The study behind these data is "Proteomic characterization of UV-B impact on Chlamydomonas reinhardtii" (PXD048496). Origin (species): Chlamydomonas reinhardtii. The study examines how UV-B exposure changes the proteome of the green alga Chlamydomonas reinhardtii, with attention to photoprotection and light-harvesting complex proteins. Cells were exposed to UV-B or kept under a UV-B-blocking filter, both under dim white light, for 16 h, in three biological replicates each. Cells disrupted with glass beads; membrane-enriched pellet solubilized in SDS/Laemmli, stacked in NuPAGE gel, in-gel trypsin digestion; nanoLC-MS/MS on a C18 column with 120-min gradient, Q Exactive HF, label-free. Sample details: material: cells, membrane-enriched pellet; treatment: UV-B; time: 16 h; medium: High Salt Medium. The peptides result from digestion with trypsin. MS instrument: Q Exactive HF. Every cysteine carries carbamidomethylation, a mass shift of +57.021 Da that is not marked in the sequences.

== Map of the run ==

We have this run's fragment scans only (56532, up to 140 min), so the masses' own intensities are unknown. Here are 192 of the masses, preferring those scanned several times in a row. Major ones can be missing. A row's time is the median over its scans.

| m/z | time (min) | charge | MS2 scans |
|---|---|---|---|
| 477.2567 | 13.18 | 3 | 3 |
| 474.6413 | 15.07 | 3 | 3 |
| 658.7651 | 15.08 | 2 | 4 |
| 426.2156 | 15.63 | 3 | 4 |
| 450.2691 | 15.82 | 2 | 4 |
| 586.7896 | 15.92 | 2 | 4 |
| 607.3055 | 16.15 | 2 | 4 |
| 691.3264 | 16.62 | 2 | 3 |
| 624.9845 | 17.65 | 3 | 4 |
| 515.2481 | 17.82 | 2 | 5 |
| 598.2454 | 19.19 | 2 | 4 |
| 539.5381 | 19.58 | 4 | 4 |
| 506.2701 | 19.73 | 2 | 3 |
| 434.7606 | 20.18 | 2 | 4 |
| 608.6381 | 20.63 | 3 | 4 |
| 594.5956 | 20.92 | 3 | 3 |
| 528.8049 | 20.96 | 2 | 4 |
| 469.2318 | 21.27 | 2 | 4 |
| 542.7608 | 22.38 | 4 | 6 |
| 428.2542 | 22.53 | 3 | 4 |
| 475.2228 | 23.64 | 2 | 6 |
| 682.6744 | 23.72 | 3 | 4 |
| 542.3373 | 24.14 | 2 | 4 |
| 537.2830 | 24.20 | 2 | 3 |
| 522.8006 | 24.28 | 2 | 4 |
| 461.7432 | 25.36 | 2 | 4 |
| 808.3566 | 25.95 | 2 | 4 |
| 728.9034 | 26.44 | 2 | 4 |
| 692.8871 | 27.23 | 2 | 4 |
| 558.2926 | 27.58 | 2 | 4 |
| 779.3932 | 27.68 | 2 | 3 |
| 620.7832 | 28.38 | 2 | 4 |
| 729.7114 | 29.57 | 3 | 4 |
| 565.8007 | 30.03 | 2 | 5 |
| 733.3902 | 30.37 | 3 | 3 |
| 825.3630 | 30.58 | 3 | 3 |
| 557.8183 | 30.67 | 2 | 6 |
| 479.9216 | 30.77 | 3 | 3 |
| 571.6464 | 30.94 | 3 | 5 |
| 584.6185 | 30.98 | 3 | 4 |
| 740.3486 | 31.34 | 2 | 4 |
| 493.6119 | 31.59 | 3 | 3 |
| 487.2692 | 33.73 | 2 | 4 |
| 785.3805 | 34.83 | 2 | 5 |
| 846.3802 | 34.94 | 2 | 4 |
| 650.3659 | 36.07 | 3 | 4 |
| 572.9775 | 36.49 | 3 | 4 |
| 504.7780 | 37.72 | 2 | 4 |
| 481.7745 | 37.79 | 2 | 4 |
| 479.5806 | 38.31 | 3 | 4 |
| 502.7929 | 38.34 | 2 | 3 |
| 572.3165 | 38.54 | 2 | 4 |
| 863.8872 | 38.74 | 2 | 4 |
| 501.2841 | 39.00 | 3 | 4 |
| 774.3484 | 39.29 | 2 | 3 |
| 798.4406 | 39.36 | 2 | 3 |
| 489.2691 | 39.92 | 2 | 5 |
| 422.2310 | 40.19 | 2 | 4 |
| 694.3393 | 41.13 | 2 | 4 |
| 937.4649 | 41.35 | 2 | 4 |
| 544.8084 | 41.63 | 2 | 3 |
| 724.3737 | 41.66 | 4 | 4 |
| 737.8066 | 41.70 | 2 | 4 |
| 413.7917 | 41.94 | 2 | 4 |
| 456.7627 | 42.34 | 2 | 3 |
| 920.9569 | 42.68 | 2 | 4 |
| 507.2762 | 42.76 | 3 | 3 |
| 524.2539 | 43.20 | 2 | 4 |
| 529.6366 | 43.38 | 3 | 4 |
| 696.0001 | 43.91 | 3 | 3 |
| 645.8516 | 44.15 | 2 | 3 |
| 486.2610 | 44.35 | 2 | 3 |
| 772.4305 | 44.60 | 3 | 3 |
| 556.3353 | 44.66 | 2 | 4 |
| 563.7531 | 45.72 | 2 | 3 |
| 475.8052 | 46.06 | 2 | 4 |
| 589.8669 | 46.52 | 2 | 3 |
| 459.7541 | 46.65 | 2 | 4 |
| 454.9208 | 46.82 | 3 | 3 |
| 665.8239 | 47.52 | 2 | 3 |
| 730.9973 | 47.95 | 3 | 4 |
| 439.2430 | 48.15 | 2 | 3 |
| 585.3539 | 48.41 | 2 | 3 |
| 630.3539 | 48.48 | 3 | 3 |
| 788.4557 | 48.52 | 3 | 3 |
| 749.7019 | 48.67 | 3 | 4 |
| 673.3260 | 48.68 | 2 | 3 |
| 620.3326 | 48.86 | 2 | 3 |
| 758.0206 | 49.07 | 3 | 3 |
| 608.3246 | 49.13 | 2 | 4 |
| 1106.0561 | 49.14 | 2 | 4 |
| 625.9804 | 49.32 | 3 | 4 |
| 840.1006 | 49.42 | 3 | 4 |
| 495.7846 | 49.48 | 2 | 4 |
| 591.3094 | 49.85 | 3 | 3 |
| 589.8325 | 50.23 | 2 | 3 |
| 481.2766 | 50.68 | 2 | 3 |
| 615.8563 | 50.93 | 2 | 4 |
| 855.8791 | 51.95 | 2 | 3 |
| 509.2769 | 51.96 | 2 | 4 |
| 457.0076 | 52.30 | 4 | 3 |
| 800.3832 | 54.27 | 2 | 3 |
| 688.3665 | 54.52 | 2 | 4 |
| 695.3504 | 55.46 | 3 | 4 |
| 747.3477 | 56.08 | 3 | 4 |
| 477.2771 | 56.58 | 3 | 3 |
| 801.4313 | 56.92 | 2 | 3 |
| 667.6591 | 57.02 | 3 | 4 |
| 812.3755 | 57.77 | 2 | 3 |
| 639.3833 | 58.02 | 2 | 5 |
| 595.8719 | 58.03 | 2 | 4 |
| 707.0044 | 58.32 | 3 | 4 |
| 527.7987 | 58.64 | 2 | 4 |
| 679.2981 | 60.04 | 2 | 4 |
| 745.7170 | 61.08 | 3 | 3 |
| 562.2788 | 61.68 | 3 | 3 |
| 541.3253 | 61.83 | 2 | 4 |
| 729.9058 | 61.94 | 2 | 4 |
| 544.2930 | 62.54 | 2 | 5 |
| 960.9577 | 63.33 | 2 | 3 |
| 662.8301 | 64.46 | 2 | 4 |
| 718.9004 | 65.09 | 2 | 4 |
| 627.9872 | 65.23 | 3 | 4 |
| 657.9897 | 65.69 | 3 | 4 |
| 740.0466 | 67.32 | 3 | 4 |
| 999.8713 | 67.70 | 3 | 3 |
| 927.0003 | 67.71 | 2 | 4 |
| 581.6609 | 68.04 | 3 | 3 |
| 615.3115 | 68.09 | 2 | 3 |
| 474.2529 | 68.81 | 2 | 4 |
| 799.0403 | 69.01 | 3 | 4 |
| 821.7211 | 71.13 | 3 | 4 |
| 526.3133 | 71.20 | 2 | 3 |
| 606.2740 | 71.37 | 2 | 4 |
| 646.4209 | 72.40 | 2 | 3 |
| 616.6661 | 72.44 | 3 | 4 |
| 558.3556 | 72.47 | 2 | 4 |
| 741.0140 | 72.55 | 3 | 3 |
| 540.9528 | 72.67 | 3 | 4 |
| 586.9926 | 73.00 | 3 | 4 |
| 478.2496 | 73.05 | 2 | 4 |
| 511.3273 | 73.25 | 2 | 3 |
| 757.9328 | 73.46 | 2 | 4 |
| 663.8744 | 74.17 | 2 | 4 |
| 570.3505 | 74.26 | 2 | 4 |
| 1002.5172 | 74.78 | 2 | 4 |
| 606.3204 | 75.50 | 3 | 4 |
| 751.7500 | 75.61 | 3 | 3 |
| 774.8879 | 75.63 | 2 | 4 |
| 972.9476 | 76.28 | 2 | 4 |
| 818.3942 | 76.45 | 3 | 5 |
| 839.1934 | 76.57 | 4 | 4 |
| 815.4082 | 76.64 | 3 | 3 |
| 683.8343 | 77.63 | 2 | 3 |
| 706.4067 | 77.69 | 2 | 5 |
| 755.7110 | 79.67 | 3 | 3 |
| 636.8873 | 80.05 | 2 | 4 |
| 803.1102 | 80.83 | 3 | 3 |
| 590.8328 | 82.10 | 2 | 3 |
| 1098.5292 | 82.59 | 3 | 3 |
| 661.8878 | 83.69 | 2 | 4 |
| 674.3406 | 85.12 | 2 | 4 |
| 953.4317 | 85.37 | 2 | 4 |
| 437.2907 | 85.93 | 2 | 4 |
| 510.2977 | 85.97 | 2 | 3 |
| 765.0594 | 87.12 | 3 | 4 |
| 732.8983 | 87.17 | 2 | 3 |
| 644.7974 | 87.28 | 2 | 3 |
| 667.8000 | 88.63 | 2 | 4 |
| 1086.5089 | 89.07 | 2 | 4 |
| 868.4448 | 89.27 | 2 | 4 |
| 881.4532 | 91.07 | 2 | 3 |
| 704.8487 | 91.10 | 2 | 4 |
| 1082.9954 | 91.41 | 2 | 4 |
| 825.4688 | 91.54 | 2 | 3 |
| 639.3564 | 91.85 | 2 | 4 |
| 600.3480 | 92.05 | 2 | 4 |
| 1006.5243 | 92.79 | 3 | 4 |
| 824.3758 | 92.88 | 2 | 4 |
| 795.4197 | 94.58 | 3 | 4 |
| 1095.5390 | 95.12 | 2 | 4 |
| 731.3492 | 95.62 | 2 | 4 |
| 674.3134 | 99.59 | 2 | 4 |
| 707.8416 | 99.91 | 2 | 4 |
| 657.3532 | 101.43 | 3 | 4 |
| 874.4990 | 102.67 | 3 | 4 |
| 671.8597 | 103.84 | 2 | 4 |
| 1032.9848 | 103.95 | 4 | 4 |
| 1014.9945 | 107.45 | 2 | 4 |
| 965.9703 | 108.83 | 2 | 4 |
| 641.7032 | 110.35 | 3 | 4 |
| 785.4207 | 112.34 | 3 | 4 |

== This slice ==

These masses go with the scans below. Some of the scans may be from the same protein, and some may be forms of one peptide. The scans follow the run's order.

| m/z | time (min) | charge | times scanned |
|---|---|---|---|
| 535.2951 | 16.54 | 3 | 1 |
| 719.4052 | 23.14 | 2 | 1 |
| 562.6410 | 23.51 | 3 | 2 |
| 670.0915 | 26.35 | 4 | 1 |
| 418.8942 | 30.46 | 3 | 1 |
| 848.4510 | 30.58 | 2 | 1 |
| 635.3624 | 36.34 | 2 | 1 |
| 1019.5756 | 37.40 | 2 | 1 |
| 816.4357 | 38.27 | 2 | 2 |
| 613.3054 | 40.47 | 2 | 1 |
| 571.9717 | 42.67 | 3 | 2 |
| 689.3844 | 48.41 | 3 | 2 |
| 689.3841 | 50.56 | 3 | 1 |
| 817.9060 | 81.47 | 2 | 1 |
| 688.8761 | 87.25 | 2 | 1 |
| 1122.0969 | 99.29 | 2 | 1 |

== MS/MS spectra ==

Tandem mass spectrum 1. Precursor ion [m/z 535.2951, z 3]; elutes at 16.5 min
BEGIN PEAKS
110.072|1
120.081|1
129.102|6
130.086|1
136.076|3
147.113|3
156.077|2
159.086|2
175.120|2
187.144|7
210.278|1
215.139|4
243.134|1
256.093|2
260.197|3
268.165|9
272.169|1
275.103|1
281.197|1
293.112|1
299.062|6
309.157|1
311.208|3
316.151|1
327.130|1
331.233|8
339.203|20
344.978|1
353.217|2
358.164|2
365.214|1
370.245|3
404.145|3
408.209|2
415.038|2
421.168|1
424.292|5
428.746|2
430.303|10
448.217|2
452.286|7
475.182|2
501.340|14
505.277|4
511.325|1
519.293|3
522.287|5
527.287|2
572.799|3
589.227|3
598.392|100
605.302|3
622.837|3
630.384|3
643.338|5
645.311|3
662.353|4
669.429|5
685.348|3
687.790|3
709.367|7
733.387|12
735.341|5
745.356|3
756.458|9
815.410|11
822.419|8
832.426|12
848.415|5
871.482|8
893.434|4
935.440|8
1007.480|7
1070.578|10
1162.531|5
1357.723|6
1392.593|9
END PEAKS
Labelled peaks:
y1-H2O	129.10
y1-NH3	130.09
immonium Y	136.08
y1	147.11
y2	260.20
int. PAV	268.17
int. YE-H2O	275.10
int. YE	293.11
y3	331.23
int. APAV	339.20
b3-NH3	353.22
b3	370.25
y4	430.30
int. PAVAL	452.29
y5	501.34
y11-H2O++	527.29
y6	598.39
b5	662.35
y7	669.43
b6	733.39
y8	756.46
b7	848.42
y9	871.48
b8	935.44
Match: LKQYEADSAPAVALK, probability 99%
Protein: Photosystem I reaction center subunit III, chloroplastic (PSAF, P12356)

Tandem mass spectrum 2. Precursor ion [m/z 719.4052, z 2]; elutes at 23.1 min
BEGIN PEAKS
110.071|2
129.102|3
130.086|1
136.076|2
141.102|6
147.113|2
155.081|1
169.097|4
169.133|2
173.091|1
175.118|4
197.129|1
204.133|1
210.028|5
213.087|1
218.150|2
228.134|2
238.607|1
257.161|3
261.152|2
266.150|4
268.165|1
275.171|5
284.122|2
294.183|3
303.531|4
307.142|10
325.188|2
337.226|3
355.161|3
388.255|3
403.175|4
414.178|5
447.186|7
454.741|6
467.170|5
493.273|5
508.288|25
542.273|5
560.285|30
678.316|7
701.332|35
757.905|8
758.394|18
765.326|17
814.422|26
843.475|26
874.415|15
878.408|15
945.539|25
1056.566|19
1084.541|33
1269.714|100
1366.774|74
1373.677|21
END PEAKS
Labelled peaks:
y1-H2O	129.10
y1-NH3	130.09
a2	141.10
y1	147.11
int. TA-H2O	155.08
b2	169.10
int. PV-CO	169.13
int. TA	173.09
int. PV	197.13
y2	218.15
int. VQ	228.13
y3-H2O	257.16
b3	266.15
y3	275.17
int. PPV	294.18
int. PVQ	325.19
y4	388.26
b5	493.27
y11	945.54
y12-NH3	1056.57
y14	1269.71
y15	1366.77
Match: APPVQTAATAAALGAK, probability 99%
Protein: Uncharacterized protein (CHLRE_10g447950v5, A8HZF9)

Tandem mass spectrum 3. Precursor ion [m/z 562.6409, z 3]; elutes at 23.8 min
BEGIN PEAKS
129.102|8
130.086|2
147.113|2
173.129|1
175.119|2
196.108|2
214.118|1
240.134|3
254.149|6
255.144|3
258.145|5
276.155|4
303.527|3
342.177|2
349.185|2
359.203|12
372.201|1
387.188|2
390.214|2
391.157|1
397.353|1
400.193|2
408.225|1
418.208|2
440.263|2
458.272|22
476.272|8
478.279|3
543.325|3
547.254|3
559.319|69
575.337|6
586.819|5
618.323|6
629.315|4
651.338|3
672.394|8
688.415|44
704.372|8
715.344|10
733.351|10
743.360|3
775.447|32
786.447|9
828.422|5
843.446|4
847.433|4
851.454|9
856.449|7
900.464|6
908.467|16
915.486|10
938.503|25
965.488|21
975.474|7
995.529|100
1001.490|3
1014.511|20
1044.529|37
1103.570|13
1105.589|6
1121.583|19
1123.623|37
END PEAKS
Labelled peaks:
y1	175.12
b3-H2O	254.15
y2-NH3	255.14
y3-NH3	342.18
y3	359.20
int. EKE	387.19
y4-H2O	440.26
y4	458.27
y5	559.32
y10++	586.82
y11++	651.34
y7	786.45
b8	900.46
y8	915.49
b9	1014.51
y9	1044.53
Match: GTLLEKEENITVSPR, probability 99%
Protein: Photosystem I reaction center subunit III, chloroplastic (PSAF, P12356)

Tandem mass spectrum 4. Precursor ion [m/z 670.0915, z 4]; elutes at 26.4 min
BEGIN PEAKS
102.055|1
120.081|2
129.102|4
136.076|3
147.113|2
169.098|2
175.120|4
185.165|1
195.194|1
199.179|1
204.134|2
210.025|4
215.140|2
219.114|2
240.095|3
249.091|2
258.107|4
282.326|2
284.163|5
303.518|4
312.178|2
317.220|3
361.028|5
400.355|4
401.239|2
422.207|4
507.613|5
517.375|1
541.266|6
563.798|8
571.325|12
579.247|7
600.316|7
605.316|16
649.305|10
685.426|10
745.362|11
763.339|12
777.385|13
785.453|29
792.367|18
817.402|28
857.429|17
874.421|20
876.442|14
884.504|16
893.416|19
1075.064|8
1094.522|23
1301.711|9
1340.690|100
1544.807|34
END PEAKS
Labelled peaks:
immonium E	102.06
y1-H2O	129.10
y1	147.11
y2	204.13
y3	317.22
y15++	745.36
y7	763.34
b17-NH3++	857.43
y8	876.44
b12	1301.71
b15	1544.81
Match: VRQEAVVAHTPIEGGEGALSDEDLGK, probability 90%
Protein: Fe2OG dioxygenase domain-containing protein (CHLRE_09g408464v5, A0A2K3DFG2)

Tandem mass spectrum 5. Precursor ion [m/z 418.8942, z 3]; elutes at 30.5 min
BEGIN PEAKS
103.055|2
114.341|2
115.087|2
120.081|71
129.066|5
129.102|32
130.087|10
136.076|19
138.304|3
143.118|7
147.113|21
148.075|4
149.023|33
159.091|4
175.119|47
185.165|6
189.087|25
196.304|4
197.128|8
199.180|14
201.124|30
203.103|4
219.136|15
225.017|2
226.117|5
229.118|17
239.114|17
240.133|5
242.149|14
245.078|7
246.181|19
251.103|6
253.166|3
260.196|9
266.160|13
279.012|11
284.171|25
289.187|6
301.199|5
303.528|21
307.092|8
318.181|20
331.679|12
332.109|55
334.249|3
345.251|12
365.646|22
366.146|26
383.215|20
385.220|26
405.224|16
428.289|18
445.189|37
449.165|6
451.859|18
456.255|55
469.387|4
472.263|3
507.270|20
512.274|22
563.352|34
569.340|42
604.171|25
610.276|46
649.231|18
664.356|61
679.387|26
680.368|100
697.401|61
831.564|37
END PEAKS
Labelled peaks:
y1-H2O	129.10
y1-NH3	130.09
y1	147.11
a2	189.09
y2-H2O	266.16
y2	284.17
b3	332.11
y3	385.22
b4	445.19
y4	456.26
y5	569.34
y6-H2O	679.39
y6-NH3	680.37
y6	697.40
Match: SEDLLQIATHK, probability 99%
Protein: Uncharacterized protein (CHLRE_03g190400v5, A0A2K3DYB1)

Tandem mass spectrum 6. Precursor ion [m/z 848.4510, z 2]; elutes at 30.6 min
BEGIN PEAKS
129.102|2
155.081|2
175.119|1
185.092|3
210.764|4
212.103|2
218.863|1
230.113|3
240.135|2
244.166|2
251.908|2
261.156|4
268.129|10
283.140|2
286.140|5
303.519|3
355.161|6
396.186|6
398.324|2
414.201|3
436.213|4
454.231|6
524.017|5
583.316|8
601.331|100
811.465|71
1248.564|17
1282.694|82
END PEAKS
Labelled peaks:
y1-H2O	129.10
int. PG	155.08
b2	185.09
int. TQ-H2O	212.10
int. TQ	230.11
y2	261.16
b3-H2O	268.13
b3	286.14
b4-H2O	396.19
b4	414.20
y6-H2O	583.32
y6	601.33
y8	811.47
y13	1282.69
Match: [Acetyl]-AATQPSSTVPIPGSVNK, probability 90%
Protein: Uncharacterized protein (CHLRE_10g447950v5, A8HZF9)

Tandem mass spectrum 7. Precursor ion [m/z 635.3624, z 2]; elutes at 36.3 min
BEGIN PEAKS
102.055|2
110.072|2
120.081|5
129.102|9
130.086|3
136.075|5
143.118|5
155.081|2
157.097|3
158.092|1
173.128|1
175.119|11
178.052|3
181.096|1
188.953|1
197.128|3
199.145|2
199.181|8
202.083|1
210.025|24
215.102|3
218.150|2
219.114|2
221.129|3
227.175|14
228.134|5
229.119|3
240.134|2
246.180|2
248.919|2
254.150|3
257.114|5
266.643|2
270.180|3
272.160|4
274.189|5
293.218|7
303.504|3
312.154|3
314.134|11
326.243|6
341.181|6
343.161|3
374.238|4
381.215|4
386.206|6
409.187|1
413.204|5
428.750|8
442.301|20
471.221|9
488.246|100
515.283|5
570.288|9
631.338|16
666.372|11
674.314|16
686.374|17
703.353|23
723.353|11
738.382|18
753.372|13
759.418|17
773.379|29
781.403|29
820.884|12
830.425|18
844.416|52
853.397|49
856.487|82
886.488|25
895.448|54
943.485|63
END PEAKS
Labelled peaks:
immonium E	102.06
y1-NH3	158.09
y1	175.12
a2	199.18
b2	227.18
int. VVA	270.18
int. PSE	314.13
b3	326.24
y4-NH3	471.22
y4	488.25
y6	674.31
y7	773.38
y8	844.42
y9	943.49
Match: LLVVAVADPSER at M+1, probability 90%
Protein: Serine/threonine-protein kinase TOR (CHLRE_09g400553v5, A0A2K3DEZ8)

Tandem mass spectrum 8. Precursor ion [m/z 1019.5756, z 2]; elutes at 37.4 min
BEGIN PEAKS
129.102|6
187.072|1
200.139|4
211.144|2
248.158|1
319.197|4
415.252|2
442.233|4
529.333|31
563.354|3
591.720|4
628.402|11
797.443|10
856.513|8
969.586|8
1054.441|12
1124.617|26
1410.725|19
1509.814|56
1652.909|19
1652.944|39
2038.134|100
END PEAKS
Labelled peaks:
y1-H2O	129.10
b2	187.07
int. AK	200.14
int. PL	211.14
y2	248.16
y3	319.20
y4-NH3	415.25
y5	529.33
y6	628.40
y8	856.51
b14	1509.81
y15	1652.94
p	2038.13
Match: GEAKPTDKEIIIDVPLATK, probability 90%
Protein: Photosystem I reaction center subunit III, chloroplastic (PSAF, P12356)

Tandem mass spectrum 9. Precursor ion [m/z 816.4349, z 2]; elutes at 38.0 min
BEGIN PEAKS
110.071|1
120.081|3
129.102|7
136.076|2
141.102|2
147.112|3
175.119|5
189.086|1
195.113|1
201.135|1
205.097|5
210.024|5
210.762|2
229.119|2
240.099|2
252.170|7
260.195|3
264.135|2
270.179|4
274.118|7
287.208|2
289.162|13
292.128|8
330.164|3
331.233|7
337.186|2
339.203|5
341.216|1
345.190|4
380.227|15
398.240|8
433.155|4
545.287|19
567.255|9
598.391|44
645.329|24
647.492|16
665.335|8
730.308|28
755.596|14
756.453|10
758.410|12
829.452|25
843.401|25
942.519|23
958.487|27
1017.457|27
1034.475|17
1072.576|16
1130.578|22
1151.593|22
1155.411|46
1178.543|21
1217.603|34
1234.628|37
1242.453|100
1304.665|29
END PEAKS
Compared with scan 1, this peptide measures about 27.99 Da heavier. Shared peaks include scan 1's y1, y2, y3, y6 and y8. Shifted by that mass: scan 1's b3 to 398.24.
Labelled peaks:
y1-H2O	129.10
immonium Y	136.08
y1	147.11
b2-H2O	252.17
y2	260.20
b2	270.18
y3	331.23
int. APAV	339.20
b3-H2O	380.23
b3	398.24
y6	598.39
y8	756.45
y10	942.52
b9-NH3	1017.46
b9	1034.48
y12-NH3	1217.60
y12	1234.63
Match: [Formyl]-LKQYEADSAPAVALK, probability 90%
Protein: Photosystem I reaction center subunit III, chloroplastic (PSAF, P12356)

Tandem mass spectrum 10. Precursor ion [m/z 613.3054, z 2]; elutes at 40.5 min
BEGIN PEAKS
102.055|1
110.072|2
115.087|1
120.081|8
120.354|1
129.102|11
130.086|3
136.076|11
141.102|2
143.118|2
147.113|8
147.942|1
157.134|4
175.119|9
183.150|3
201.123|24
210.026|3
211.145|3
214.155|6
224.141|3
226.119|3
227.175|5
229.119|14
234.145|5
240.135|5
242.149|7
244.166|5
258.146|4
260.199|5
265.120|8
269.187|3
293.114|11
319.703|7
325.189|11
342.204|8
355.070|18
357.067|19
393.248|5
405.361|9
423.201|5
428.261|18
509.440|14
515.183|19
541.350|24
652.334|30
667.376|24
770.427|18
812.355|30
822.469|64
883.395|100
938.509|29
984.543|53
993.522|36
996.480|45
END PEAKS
Labelled peaks:
immonium F	120.08
y1-H2O	129.10
y1-NH3	130.09
y1	147.11
a2	201.12
b2	229.12
y2	234.15
b3	342.20
y6	652.33
y7	812.36
y8	883.40
y9	996.48
Match: DIIACGFDVSK at M+1, probability 90%
Protein: Tryptophan--tRNA ligase, cytoplasmic (CHLRE_12g522350v5, A8J5U1)

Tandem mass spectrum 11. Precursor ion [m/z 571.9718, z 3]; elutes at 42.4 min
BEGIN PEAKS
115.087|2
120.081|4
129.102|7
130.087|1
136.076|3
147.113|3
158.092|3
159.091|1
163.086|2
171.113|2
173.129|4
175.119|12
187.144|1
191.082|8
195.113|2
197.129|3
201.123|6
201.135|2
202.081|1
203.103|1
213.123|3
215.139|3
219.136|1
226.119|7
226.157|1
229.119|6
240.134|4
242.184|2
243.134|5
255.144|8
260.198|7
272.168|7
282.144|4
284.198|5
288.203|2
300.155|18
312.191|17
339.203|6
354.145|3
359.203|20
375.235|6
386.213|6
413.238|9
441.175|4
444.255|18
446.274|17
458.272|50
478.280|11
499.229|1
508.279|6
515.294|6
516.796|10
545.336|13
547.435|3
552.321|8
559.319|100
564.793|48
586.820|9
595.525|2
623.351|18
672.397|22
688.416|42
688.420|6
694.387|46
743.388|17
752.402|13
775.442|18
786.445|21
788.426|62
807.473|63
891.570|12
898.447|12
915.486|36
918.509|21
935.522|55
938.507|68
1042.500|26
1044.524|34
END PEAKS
Compared with scan 3, the neutral mass is about 27.99 Da heavier. Shared peaks include that scan's y1, y3, y4, y5, y7, y8, y9 and y10++. Moved by the same mass: that scan's b9 to 1042.50.
Labelled peaks:
y1-NH3	158.09
y1	175.12
y2-NH3	255.14
y2	272.17
b3-H2O	282.14
b3	300.16
y3	359.20
b4	413.24
y4	458.27
y5	559.32
y10++	586.82
y6	672.40
y7	786.45
y8-NH3	898.45
y8	915.49
b9	1042.50
y9	1044.52
Match: [Formyl]-GTLLEKEENITVSPR, probability 85%; other, probability 15%
Protein: Photosystem I reaction center subunit III, chloroplastic (PSAF, P12356)

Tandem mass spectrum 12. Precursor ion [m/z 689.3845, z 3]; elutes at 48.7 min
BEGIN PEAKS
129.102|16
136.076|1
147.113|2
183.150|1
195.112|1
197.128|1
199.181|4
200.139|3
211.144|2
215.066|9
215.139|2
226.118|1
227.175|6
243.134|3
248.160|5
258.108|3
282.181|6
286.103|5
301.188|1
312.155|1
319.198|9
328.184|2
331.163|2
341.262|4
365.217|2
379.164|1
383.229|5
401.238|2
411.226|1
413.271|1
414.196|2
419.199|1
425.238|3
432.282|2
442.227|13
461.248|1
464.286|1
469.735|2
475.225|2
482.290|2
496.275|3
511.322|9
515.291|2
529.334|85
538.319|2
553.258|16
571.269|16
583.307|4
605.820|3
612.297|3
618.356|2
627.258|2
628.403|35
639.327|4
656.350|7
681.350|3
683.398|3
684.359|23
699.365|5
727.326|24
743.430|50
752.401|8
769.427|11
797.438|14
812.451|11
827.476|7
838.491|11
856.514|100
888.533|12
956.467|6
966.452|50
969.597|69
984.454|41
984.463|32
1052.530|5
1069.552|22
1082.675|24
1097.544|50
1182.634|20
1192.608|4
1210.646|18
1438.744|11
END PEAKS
Against scan 8, this peptide measures about 28.00 Da heavier. The peaks in common include scan 8's y2, y3, y5, y6 and y8. Shifted by that mass: scan 8's b2 to 215.07.
Labelled peaks:
y1-H2O	129.10
y1	147.11
int. PL-CO	183.15
int. VP	197.13
int. II-CO	199.18
int. AK	200.14
int. PL	211.14
b2	215.07
int. EI-CO	215.14
int. II	227.18
int. EI	243.13
y2	248.16
a3	258.11
int. PLA	282.18
b3	286.10
y3-H2O	301.19
int. DVP	312.16
y3	319.20
int. IDV	328.18
int. PLAT	383.23
b4	414.20
int. IDVP	425.24
y4	432.28
int. KPTD	442.23
y5-H2O	511.32
y5	529.33
int. PTDKE	571.27
b11++	605.82
b6	612.30
y6	628.40
int. PTDKEI	684.36
b7	727.33
y7	743.43
y8	856.51
a9	956.47
b9-H2O	966.45
y9	969.60
b9	984.46
a10	1069.55
y10	1082.68
b10	1097.54
b13	1438.74
Match: [Formyl]-GEAKPTDKEIIIDVPLATK, probability 85%; other, probability 15%
Protein: Photosystem I reaction center subunit III, chloroplastic (PSAF, P12356)

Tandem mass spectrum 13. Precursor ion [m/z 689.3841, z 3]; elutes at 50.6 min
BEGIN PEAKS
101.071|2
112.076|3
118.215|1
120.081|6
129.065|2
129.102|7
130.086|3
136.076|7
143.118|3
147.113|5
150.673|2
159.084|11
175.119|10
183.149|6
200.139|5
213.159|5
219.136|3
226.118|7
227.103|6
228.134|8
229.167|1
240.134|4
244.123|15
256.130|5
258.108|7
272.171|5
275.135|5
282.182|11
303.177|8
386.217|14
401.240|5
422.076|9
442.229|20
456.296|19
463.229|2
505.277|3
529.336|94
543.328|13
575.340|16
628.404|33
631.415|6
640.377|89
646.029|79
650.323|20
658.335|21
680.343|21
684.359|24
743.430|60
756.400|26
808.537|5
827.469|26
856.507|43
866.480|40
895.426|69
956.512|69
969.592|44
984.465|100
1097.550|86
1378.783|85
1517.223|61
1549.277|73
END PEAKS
Same precursor as scan 12, but 2 min later. A modification may sit on another residue here, which would move the fragments between the two sites. Recurring here: that scan's b9, b10, y1, y5, y6, y7, y8 and y9.
Labelled peaks:
y1-H2O	129.10
y1-NH3	130.09
y1	147.11
b3	258.11
int. PLA	282.18
int. KPTD	442.23
y5	529.34
y6	628.40
y7	743.43
y8	856.51
y9	969.59
b9	984.47
b10	1097.55
Match: GEAKPTDK[Formyl]EIIIDVPLATK, probability 65%; GEAK[Formyl]PTDKEIIIDVPLATK, probability 20%; other, probability 15%
Protein: Photosystem I reaction center subunit III, chloroplastic (PSAF, P12356)

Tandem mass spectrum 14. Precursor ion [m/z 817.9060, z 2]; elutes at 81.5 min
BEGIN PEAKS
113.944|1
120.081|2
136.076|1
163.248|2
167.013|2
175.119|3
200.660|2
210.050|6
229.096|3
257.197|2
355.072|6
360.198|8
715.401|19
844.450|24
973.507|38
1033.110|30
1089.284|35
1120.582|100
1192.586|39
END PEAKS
Labelled peaks:
immonium F	120.08
y1	175.12
y4	360.20
y7	715.40
y8	844.45
y9	973.51
y10	1120.58
Match: ESVQAFEELLEGAGR, probability 90%
Protein: Uncharacterized protein (CHLRE_12g540450v5, A8IYU7)

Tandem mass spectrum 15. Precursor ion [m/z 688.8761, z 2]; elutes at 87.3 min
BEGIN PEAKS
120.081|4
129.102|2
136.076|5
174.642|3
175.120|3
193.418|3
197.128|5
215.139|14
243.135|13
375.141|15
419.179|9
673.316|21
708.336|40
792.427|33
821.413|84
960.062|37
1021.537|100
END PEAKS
Labelled peaks:
y1	175.12
a2	215.14
b2	243.14
y6	708.34
y7	821.41
y9	1021.54
Match: ELITVLTDMVSR, probability 90%
Protein: Tryptophan--tRNA ligase, cytoplasmic (CHLRE_12g522350v5, A8J5U1)

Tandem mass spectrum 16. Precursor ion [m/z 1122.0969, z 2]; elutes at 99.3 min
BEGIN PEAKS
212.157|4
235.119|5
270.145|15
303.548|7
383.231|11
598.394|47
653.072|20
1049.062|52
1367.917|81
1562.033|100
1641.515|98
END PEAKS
Labelled peaks:
b3	270.15
b4	383.23
y6	598.39
b21++	1049.06
Match: [Formyl]-AGLLCGNDGLPHLIADPGLALK, probability 35%; other, probability 65%
Protein: Photosystem I reaction center subunit III, chloroplastic (PSAF, P12356), if the peptide is right

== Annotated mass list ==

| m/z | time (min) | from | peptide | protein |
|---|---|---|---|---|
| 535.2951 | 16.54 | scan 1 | LKQYEADSAPAVALK | PSAF |
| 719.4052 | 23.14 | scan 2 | APPVQTAATAAALGAK | Uncharacterized protein (A8HZF9) |
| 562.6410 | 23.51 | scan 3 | GTLLEKEENITVSPR | PSAF |
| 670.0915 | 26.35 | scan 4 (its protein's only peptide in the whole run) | VRQEAVVAHTPIEGGEGALSDEDLGK | Fe2OG dioxygenase domain-containing protein (A0A2K3DFG2) (rests on one peptide) |
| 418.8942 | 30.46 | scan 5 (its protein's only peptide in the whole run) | SEDLLQIATHK | Uncharacterized protein (A0A2K3DYB1) (rests on one peptide) |
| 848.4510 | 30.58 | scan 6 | [Acetyl]-AATQPSSTVPIPGSVNK | Uncharacterized protein (A8HZF9) |
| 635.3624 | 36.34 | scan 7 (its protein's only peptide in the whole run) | LLVVAVADPSER at M+1 | Serine/threonine-protein kinase TOR (A0A2K3DEZ8) (rests on one peptide) |
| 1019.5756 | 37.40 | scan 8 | GEAKPTDKEIIIDVPLATK | PSAF |
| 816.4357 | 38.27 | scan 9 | [Formyl]-LKQYEADSAPAVALK | PSAF |
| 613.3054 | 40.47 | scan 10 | DIIACGFDVSK at M+1 | Tryptophan--tRNA ligase, cytoplasmic (A8J5U1) |
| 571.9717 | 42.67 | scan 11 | [Formyl]-GTLLEKEENITVSPR | PSAF |
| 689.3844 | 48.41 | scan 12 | [Formyl]-GEAKPTDKEIIIDVPLATK | PSAF |
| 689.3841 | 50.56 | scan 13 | GEAKPTDK[Formyl]EIIIDVPLATK (site uncertain) | PSAF |
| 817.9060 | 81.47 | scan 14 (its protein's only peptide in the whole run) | ESVQAFEELLEGAGR | Uncharacterized protein (A8IYU7) (rests on one peptide) |
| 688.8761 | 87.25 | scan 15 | ELITVLTDMVSR | Tryptophan--tRNA ligase, cytoplasmic (A8J5U1) |
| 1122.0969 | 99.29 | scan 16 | [Formyl]-AGLLCGNDGLPHLIADPGLALK (only a guess) | PSAF, if the peptide is right |

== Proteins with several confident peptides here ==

- Scans 1, 3, 8, 9, 11, 12 and 13: 3 peptides of Photosystem I reaction center subunit III, chloroplastic (PSAF, P12356). These scans cover residues 91-105, 176-194 and 213-227 of its 227 residues. Scan 16 may belong here too.
- Scans 2 and 6: 2 peptides of Uncharacterized protein (CHLRE_10g447950v5, A8HZF9). These scans cover residues 2-18 and 125-140 of its 207 residues.
- Scans 10 and 15: 2 peptides of Tryptophan--tRNA ligase, cytoplasmic (CHLRE_12g522350v5, A8J5U1). These scans cover residues 157-167 and 367-378 of its 403 residues.